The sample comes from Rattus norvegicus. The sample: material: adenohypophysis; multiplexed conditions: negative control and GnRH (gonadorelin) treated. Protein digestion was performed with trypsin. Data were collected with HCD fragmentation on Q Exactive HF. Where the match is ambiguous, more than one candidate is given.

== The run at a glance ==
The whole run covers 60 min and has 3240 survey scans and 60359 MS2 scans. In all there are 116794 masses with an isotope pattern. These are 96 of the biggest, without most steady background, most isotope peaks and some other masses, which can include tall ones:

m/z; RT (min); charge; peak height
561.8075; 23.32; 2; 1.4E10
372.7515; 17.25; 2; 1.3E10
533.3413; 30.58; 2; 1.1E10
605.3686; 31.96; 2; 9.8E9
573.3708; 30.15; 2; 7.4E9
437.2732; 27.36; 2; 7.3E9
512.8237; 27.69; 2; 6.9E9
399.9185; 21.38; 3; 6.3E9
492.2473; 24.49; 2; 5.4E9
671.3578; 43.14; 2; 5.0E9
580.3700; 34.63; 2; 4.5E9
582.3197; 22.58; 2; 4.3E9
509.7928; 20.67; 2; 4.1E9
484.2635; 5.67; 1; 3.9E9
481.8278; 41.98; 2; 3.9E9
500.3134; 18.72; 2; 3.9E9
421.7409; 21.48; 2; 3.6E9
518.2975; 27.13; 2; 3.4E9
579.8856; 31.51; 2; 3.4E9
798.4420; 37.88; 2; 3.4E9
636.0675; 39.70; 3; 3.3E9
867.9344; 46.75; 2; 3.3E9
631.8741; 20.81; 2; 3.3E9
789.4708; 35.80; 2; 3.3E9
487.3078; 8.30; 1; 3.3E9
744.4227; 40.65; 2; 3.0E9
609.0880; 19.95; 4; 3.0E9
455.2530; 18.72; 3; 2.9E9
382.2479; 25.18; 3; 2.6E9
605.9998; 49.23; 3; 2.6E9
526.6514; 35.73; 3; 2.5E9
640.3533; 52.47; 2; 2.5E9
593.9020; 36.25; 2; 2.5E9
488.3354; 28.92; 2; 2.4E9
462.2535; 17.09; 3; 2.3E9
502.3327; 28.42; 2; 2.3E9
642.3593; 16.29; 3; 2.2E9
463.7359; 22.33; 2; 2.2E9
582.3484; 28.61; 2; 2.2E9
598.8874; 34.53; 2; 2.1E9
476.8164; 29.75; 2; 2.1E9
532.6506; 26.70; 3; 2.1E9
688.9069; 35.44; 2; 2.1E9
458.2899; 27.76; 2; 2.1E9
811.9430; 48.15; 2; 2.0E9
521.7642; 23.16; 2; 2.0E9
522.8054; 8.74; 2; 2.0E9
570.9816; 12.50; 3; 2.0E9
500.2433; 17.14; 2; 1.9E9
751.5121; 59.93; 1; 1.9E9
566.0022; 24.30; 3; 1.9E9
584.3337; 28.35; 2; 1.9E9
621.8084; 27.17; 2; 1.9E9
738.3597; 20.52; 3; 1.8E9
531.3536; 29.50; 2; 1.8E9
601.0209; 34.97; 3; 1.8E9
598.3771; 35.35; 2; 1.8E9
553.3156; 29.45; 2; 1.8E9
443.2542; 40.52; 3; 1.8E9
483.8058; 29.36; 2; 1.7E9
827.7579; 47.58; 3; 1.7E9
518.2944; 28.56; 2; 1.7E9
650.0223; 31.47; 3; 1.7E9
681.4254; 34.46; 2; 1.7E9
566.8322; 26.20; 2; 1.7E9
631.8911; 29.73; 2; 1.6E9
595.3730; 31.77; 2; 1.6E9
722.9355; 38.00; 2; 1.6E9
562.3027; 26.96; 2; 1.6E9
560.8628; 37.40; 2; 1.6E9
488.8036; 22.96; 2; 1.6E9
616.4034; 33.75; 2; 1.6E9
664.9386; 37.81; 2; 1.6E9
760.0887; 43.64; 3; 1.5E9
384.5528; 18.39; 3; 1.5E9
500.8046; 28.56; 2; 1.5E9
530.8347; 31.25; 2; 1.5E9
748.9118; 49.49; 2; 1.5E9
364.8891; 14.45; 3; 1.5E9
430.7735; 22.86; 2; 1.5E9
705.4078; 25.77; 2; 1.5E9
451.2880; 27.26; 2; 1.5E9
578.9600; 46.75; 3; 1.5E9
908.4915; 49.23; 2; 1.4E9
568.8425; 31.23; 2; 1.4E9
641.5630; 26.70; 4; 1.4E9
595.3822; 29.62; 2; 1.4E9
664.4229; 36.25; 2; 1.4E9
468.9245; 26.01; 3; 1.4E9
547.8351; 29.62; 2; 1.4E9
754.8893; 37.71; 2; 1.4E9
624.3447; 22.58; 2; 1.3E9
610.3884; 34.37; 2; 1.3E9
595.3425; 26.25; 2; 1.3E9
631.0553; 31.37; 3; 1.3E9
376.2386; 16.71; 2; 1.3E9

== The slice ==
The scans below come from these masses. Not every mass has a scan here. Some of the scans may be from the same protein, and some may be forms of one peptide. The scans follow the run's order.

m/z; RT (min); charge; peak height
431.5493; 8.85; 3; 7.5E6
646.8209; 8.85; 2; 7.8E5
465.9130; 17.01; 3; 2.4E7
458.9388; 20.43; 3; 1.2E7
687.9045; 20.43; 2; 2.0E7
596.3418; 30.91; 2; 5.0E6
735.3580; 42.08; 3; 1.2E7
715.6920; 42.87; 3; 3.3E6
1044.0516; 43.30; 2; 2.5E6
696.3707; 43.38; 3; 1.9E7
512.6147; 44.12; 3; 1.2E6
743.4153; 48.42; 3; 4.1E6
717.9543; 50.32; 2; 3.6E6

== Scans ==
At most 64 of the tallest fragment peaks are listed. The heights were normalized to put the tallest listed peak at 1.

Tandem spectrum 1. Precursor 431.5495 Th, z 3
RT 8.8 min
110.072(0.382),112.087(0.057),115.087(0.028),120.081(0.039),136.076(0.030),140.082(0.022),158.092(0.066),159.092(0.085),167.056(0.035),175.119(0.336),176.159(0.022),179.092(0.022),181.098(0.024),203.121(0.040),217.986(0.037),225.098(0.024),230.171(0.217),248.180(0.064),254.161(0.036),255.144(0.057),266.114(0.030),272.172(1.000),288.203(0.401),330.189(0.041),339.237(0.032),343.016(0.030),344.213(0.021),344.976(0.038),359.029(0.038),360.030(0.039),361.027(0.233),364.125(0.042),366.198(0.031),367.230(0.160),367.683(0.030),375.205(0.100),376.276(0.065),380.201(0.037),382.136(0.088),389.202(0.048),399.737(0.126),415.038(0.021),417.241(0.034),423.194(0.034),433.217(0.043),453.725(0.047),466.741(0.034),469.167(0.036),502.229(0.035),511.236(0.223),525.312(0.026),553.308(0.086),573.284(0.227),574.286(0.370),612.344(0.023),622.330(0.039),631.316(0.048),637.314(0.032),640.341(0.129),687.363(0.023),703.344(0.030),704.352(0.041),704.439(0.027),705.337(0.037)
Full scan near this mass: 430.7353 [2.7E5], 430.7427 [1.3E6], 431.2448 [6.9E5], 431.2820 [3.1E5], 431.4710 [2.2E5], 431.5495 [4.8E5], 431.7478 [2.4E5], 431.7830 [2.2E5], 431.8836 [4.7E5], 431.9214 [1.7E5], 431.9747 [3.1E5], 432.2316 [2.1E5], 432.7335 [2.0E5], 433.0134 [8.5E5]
ID: [TMT6plex]-HWSHEDPR
Conf.: secure
Alternative assignments: none close
What each peak is: 175.119 y1, 272.172 y2, 367.230 b1, 553.308 b2, 640.341 b3, 389.202 b4++, 453.725 b5++, 511.236 b6++, 158.092 y1-NH3, 254.161 y2-H2O, 255.144 y2-NH3, 622.330 b3-H2O, 380.201 b4-H2O++, 502.229 b6-H2O++, 339.237 a1, 525.312 a2, 612.344 a3, 225.098 int(SH), 364.125 int(HED-H2O), 382.136 int(HED), 469.167 int(SHED), 110.072 imm(H), 112.087 imm(R-NH3), 159.092 imm(W), 230.171 cleaved tag

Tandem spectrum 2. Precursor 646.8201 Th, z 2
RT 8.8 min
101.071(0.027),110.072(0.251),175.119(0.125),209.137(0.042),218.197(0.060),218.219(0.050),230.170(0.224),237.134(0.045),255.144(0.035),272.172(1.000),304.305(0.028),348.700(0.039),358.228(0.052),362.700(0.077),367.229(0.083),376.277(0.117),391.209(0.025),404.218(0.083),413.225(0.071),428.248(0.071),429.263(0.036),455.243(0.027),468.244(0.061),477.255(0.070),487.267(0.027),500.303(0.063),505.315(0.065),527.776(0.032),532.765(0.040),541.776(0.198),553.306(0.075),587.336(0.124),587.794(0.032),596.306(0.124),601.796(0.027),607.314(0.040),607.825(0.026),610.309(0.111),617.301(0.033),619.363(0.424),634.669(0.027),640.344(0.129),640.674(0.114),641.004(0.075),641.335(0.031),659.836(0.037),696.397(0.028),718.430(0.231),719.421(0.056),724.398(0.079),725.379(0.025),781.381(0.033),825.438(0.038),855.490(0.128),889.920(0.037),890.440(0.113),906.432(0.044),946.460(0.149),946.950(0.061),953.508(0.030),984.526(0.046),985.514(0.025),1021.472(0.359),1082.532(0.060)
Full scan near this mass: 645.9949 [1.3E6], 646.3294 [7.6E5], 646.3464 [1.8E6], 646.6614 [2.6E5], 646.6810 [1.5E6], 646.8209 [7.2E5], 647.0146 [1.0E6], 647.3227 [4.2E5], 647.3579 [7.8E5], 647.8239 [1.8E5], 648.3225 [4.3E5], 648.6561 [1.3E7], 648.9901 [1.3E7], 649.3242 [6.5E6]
Same neutral mass as scan 1, at another charge and at about the same time. The peaks in common include scan 1's b1, b2, b3, y1 and y2.
ID: [TMT6plex]-HWSHEDPR
Conf.: secure
Alternative assignments: none close
What each peak is: 175.119 y1, 272.172 y2, 367.229 b1, 553.306 b2, 640.344 b3, 906.432 b5, 1021.472 b6, 255.144 y2-NH3, 110.072 imm(H), 230.170 cleaved tag
Another precursor seems to contribute: [TMT6plex]-GAAASHTQEHVNEK[TMT6plex] (3+), giving 358.228 b2, 376.277 y1, 429.263 b3, 500.303 b4, 505.315 y2, 587.336 b5, 619.363 y3, 718.430 y4, 724.398 b6, 825.438 b7, 855.490 y5, 984.526 y6

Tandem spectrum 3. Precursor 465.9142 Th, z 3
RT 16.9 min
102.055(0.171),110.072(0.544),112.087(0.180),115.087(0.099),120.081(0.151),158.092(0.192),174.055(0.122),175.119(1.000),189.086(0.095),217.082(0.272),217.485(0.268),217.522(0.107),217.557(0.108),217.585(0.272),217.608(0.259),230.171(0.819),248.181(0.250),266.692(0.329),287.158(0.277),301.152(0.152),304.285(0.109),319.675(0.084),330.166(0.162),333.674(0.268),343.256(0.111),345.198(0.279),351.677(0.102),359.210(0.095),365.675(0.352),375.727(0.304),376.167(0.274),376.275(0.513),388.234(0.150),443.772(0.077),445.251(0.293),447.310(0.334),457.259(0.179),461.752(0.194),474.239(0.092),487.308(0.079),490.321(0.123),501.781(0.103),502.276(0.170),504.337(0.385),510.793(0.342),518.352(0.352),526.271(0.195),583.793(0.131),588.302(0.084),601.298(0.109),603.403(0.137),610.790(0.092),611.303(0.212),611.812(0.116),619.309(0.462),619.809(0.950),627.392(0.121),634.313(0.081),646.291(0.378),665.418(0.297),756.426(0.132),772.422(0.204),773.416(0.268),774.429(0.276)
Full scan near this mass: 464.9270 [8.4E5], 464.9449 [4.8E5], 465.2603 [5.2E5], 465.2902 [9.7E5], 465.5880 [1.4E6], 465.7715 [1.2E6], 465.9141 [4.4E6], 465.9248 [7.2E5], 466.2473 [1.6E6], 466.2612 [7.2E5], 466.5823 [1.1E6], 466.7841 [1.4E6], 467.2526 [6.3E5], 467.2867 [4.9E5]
ID: no confident match

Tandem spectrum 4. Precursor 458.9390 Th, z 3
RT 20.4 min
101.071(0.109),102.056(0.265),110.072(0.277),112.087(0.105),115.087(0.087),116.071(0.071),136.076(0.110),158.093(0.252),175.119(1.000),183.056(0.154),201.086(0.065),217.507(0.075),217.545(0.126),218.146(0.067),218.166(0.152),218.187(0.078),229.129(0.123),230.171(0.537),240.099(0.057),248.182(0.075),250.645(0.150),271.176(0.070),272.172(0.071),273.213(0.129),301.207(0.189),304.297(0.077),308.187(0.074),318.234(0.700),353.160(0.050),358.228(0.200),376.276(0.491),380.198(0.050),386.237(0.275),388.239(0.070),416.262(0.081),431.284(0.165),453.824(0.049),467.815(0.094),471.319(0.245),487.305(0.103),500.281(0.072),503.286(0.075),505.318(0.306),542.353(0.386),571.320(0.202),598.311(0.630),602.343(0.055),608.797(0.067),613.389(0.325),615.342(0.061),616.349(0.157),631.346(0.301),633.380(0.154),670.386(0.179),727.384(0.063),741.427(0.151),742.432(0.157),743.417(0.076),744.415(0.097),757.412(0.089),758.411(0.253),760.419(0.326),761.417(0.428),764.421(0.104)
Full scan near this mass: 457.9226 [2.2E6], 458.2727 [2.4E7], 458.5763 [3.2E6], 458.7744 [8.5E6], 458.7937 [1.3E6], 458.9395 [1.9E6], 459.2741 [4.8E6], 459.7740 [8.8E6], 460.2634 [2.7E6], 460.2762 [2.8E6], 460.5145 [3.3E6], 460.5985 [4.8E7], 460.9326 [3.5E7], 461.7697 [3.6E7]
ID: [TMT6plex]-QLAAEQEK[TMT6plex]
Conf.: secure
Alternative assignments: none close
What each peak is: 376.276 y1, 505.318 y2, 633.380 y3, 358.228 b1, 471.319 b2, 542.353 b3, 613.389 b4, 742.432 b5, 487.305 y2-H2O, 616.349 y3-NH3, 308.187 y3-H2O++, 744.415 y4-H2O, 500.281 y7-H2O++, 101.071 imm(Q), 102.056 imm(E), 230.171 cleaved tag

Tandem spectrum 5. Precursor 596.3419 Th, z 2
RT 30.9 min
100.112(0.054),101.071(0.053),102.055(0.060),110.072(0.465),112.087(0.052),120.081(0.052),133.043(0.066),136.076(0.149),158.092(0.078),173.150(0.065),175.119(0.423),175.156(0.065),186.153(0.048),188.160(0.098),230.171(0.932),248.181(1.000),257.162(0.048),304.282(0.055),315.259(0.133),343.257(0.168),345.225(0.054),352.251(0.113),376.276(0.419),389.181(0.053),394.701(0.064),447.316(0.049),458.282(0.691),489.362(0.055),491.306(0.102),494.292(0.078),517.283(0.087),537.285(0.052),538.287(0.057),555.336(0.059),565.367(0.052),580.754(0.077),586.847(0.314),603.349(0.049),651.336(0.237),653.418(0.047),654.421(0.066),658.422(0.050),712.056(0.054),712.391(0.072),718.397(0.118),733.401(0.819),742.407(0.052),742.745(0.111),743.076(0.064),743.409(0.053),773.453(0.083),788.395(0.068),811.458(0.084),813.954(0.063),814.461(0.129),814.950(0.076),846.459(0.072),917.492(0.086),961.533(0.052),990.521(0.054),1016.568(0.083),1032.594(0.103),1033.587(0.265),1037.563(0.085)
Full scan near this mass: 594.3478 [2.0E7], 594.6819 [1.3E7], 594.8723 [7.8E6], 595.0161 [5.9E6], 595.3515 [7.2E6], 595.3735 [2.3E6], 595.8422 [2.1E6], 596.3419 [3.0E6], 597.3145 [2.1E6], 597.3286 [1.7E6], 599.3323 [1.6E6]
ID: [TMT6plex]-LDPYQAVR isolated at M+1
Conf.: secure
Alternative assignments: none close
What each peak is: 175.119 y1, 345.225 y3, 733.401 y6, 343.257 b1, 458.282 b2, 555.336 b3, 718.397 b4, 846.459 b5, 917.492 b6, 1016.568 b7, 158.092 y1-NH3, 257.162 y2-NH3, 315.259 a1, 389.181 int(PYQ), 101.071 imm(Q), 112.087 imm(R-NH3), 136.076 imm(Y), 230.171 cleaved tag

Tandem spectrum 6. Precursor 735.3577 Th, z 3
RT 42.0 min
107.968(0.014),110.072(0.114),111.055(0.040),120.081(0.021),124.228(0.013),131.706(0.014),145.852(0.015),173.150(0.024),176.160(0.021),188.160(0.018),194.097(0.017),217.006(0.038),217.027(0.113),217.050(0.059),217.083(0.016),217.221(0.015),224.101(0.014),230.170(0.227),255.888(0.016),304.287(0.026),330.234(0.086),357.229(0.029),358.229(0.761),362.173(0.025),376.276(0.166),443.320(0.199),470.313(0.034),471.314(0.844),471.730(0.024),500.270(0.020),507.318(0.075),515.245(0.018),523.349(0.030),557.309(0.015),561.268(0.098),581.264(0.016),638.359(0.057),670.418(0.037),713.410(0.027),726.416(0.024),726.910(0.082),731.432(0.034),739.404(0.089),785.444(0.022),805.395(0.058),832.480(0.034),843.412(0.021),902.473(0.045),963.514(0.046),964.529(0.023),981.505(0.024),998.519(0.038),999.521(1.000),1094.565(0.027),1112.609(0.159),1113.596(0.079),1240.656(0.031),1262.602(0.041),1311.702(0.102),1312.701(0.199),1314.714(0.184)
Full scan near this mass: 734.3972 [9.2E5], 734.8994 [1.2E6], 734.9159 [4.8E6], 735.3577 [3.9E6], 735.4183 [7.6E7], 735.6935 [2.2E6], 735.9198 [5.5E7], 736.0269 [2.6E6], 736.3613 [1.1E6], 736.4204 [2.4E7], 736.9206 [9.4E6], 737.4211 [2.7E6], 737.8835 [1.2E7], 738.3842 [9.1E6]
ID: [TMT6plex]-ESDPFHSSTSDDFFK[TMT6plex]
Conf.: probable
Alternative assignments: none close
What each peak is: 376.276 y1, 523.349 y2, 670.418 y3, 785.444 y4, 1262.602 y9, 561.268 b3, 805.395 b5, 471.730 b6++, 515.245 b7++, 110.072 imm(H), 120.081 imm(F), 230.170 cleaved tag
Another precursor seems to contribute: [TMT6plex]-QIPYTMMK[TMT6plex] (2+), giving 471.314 b2, 507.318 y2, 638.359 y3, 731.432 b4, 739.404 y4, 832.480 b5, 902.473 y5, 963.514 b6, 999.521 y6, 1094.565 b7, 1112.609 y7

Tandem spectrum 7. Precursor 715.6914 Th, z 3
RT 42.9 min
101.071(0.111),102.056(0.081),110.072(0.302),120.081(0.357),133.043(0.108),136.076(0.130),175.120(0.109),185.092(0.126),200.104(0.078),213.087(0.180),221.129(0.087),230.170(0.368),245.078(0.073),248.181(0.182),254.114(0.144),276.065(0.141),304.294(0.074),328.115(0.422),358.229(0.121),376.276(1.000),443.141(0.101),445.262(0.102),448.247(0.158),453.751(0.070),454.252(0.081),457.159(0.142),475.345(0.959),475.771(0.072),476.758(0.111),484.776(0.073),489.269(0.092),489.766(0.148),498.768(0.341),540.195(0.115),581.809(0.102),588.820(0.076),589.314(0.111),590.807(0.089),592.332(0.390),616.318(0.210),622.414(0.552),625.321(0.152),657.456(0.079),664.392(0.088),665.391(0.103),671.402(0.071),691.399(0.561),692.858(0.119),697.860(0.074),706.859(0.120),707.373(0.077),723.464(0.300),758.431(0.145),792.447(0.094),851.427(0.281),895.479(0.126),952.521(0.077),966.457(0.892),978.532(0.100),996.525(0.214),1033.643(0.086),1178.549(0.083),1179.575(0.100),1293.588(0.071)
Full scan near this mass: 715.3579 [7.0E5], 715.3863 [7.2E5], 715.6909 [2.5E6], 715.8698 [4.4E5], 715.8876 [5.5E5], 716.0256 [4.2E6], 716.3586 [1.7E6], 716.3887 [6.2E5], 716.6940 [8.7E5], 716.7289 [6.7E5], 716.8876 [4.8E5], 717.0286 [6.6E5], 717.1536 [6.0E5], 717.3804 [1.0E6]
ID: [TMT6plex]-QSFVC[Carbamidomethyl]DPDDETFVK[TMT6plex]
Conf.: secure
Alternative assignments: none close
What each peak is: 376.276 y1, 475.345 y2, 622.414 y3, 723.464 y4, 358.229 b1, 445.262 b2, 592.332 b3, 691.399 b4, 851.427 b5, 966.457 b6, 185.092 int(DP-CO), 213.087 int(DP), 245.078 int(DE), 276.065 int(C[Carbamidomethyl]D), 328.115 int(DPD), 443.141 int(DPDD), 457.159 int(PDDE), 101.071 imm(Q), 102.056 imm(E), 120.081 imm(F), 133.043 imm(C(cam)), 230.170 cleaved tag

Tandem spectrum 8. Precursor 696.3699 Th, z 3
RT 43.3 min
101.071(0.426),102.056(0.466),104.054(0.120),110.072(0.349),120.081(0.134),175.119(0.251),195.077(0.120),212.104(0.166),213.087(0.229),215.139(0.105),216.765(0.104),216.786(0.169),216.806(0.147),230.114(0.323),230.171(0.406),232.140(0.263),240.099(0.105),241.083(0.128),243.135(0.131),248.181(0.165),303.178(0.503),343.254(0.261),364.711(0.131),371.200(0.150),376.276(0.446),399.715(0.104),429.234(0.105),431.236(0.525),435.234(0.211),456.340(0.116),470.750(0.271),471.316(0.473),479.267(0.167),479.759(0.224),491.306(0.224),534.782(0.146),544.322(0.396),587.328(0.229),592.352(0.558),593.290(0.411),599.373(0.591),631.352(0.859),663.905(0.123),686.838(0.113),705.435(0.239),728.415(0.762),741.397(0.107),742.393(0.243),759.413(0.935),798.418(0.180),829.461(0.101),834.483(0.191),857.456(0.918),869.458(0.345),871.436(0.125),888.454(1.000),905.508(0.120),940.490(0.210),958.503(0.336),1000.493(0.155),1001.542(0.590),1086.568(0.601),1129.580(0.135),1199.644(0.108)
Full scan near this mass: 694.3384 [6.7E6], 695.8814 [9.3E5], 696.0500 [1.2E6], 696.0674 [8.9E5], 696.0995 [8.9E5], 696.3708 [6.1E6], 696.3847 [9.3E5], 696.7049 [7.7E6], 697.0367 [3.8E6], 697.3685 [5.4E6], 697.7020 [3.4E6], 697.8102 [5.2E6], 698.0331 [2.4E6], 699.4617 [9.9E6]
ID: [TMT6plex]-LQQEETQLEQSIQAGR
Conf.: secure
Alternative assignments: none close
What each peak is: 175.119 y1, 232.140 y2, 303.178 y3, 431.236 y4, 544.322 y5, 631.352 y6, 759.413 y7, 888.454 y8, 1001.542 y9, 343.254 b1, 471.316 b2, 599.373 b3, 728.415 b4, 857.456 b5, 958.503 b6, 1086.568 b7, 1199.644 b8, 741.397 y7-H2O, 742.393 y7-NH3, 371.200 y7-H2O++, 871.436 y8-NH3, 940.490 b6-H2O, 829.461 a5, 212.104 int(TQ-H2O), 215.139 int(LE-CO), 230.114 int(TQ), 243.135 int(LE), 101.071 imm(Q), 102.056 imm(E), 230.171 cleaved tag

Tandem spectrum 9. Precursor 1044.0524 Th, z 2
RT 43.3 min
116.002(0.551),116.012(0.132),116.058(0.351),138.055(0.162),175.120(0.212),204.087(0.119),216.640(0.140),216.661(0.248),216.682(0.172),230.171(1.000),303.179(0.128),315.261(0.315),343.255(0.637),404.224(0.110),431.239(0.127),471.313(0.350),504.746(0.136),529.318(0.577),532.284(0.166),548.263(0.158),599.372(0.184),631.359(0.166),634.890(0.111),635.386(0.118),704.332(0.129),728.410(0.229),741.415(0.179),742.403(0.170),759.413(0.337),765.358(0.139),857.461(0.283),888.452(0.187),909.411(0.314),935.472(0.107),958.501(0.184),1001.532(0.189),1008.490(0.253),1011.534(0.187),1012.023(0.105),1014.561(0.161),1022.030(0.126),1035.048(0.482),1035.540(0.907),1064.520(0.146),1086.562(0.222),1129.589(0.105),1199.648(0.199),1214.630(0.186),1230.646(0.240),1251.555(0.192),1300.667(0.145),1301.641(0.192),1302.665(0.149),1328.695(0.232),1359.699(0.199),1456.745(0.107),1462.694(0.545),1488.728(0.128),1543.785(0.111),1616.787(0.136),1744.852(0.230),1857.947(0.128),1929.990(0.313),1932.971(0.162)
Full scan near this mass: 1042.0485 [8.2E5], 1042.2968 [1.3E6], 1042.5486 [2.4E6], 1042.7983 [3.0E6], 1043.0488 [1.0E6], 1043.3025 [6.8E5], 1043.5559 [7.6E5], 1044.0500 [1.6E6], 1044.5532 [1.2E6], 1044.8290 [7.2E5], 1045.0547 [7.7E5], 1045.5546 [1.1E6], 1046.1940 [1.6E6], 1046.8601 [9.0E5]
Same neutral mass as scan 8, at another charge and at about the same time. Recurring here: scan 8's b8, y1, y3, y4, y6, y7, y8 and y9.
ID: [TMT6plex]-LQQEETQLEQSIQAGR
Conf.: secure
Alternative assignments: none close
What each peak is: 175.120 y1, 303.179 y3, 431.239 y4, 631.359 y6, 759.413 y7, 888.452 y8, 1001.532 y9, 1129.589 y10, 1230.646 y11, 1359.699 y12, 1488.728 y13, 1616.787 y14, 1744.852 y15, 343.255 b1, 471.313 b2, 599.372 b3, 728.410 b4, 857.461 b5, 958.501 b6, 1086.562 b7, 1199.648 b8, 1328.695 b9, 1456.745 b10, 1543.785 b11, 315.261 a1, 1035.048 prec-H2O++, 1035.540 prec-NH3++, 230.171 cleaved tag

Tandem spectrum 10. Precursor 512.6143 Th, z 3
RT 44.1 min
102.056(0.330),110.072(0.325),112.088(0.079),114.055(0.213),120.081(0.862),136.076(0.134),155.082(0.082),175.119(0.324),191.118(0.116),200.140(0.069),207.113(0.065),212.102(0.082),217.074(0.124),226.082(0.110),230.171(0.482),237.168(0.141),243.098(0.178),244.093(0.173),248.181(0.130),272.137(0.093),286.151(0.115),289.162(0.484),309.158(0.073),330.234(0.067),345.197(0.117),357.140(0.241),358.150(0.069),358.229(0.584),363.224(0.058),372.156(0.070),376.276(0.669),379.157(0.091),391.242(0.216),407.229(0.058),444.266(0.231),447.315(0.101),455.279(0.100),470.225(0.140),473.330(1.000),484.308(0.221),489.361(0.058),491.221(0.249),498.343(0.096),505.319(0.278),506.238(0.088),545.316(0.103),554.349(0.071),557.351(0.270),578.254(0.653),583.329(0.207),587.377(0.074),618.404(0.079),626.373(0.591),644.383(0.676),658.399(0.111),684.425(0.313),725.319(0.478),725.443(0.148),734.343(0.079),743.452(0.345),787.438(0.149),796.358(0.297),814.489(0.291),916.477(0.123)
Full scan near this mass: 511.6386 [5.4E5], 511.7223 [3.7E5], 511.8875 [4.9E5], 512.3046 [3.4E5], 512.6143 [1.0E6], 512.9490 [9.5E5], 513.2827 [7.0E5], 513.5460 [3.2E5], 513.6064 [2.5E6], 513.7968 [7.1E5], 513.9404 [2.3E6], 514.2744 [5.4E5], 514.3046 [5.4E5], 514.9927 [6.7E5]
ID: [Acetyl]-AENLLDGPPNPK[TMT6plex]
Conf.: secure
Alternative assignments: none close
What each peak is: 376.276 y1, 473.330 y2, 237.168 y2++, 587.377 y3, 684.425 y4, 391.242 y5++, 114.055 b1, 243.098 b2, 357.140 b3, 470.225 b4, 309.158 int(PPN), 102.056 imm(E), 230.171 cleaved tag
Another precursor seems to contribute: [TMT6plex]-DVLSVAFSSDNR (3+), giving 175.119 y1, 289.162 y2, 444.266 b2, 491.221 y4, 557.351 b3, 578.254 y5, 644.383 b4, 725.319 y6, 743.452 b5, 796.358 y7, 814.489 b6

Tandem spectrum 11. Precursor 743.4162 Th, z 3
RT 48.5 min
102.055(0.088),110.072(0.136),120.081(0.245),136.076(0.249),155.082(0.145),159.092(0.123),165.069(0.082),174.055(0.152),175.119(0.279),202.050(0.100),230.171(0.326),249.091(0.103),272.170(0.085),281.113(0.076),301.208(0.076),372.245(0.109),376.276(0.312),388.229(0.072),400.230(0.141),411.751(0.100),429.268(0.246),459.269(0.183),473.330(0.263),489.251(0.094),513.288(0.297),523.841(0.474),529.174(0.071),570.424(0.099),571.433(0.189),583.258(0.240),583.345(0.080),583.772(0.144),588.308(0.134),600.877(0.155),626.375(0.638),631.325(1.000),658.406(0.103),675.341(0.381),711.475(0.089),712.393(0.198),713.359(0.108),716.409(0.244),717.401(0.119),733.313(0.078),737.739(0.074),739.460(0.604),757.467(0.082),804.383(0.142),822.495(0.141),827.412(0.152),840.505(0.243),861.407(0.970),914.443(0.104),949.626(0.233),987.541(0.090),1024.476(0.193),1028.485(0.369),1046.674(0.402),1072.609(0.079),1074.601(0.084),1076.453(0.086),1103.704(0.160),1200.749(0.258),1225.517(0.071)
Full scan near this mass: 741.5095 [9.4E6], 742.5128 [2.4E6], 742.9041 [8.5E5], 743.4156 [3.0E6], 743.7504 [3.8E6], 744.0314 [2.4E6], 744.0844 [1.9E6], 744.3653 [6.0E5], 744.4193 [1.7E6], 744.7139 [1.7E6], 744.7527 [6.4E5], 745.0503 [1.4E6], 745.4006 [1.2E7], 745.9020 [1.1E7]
ID: [TMT6plex]-AAGPGEDSNPGPPLLLLGAPR
Conf.: secure
Alternative assignments: none close
What each peak is: 175.119 y1, 272.170 y2, 400.230 y4, 949.626 y9, 1046.674 y10, 523.841 y10++, 1103.704 y11, 1200.749 y12, 600.877 y12++, 301.208 b1, 372.245 b2, 429.268 b3, 583.345 b5, 827.412 b7, 914.443 b8, 1028.485 b9, 737.739 prec-NH3+++, 102.055 imm(E), 230.171 cleaved tag

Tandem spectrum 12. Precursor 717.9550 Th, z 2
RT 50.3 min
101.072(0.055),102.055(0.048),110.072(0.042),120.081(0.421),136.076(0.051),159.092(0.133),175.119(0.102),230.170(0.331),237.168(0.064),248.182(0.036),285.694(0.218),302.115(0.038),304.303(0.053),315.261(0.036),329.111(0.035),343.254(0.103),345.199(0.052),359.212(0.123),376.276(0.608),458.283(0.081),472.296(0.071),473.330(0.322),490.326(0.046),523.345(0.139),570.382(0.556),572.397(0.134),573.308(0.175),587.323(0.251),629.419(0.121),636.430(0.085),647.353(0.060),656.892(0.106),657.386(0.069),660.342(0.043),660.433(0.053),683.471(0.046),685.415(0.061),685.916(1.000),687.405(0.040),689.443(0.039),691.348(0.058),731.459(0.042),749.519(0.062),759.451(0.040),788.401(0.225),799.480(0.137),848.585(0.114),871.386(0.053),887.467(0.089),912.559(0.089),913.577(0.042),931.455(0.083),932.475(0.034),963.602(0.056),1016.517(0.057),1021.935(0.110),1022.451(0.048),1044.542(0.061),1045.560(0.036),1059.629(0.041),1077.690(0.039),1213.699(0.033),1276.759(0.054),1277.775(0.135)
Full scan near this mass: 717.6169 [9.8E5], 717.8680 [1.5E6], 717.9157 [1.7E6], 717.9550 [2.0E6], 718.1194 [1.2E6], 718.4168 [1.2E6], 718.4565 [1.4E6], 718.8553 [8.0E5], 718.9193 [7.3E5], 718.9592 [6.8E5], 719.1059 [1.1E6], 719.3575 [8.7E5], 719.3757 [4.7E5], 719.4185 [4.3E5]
ID: [TMT6plex]-EIDVLIFK[TMT6plex]
Conf.: secure
Alternative assignments: none close
What each peak is: 376.276 y1, 523.345 y2, 636.430 y3, 749.519 y4, 848.585 y5, 963.602 y6, 359.212 b1, 472.296 b2, 587.323 b3, 799.480 b5, 912.559 b6, 1059.629 b7, 102.055 imm(E), 120.081 imm(F), 230.170 cleaved tag

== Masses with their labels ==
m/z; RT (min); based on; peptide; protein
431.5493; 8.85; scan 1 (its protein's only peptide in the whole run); [TMT6plex]-HWSHEDPR; Nipsnap3b (rests on one peptide)
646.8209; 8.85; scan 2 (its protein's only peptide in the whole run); [TMT6plex]-HWSHEDPR; Nipsnap3b (rests on one peptide)
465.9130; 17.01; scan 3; no label; -
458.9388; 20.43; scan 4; [TMT6plex]-QLAAEQEK[TMT6plex]; Etfdh
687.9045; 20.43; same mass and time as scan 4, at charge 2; [TMT6plex]-QLAAEQEK[TMT6plex]; Etfdh
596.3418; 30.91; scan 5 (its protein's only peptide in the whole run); [TMT6plex]-LDPYQAVR isolated at M+1; Mycb (rests on one peptide)
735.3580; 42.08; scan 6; [TMT6plex]-ESDPFHSSTSDDFFK[TMT6plex]; Eps15l1
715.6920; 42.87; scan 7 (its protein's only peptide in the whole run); [TMT6plex]-QSFVC[Carbamidomethyl]DPDDETFVK[TMT6plex]; Mycb (rests on one peptide)
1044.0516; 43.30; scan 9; [TMT6plex]-LQQEETQLEQSIQAGR; Eps15l1
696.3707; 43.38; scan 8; [TMT6plex]-LQQEETQLEQSIQAGR; Eps15l1
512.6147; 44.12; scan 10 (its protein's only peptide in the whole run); [Acetyl]-AENLLDGPPNPK[TMT6plex]; Crebbp (rests on one peptide)
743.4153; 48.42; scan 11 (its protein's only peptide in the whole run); [TMT6plex]-AAGPGEDSNPGPPLLLLGAPR; Similar to 2310047B19Rik protein (Predicted), isoform CRA_a (A6JNW4) (rests on one peptide)
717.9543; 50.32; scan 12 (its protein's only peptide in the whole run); [TMT6plex]-EIDVLIFK[TMT6plex]; Kdf1 (or a close relative) (rests on one peptide)

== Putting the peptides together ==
- Scans 5 and 7: 2 peptides of Protein B-Myc (Mycb, P15063). These scans cover residues 102-115 and 137-144 of its 168 residues.
- Scans 6, 8 and 9: 2 peptides of Epidermal growth factor receptor pathway substrate 15-like 1 (Eps15l1, A0A0G2QC53). These scans cover residues 508-523 and 634-648 of its 878 residues.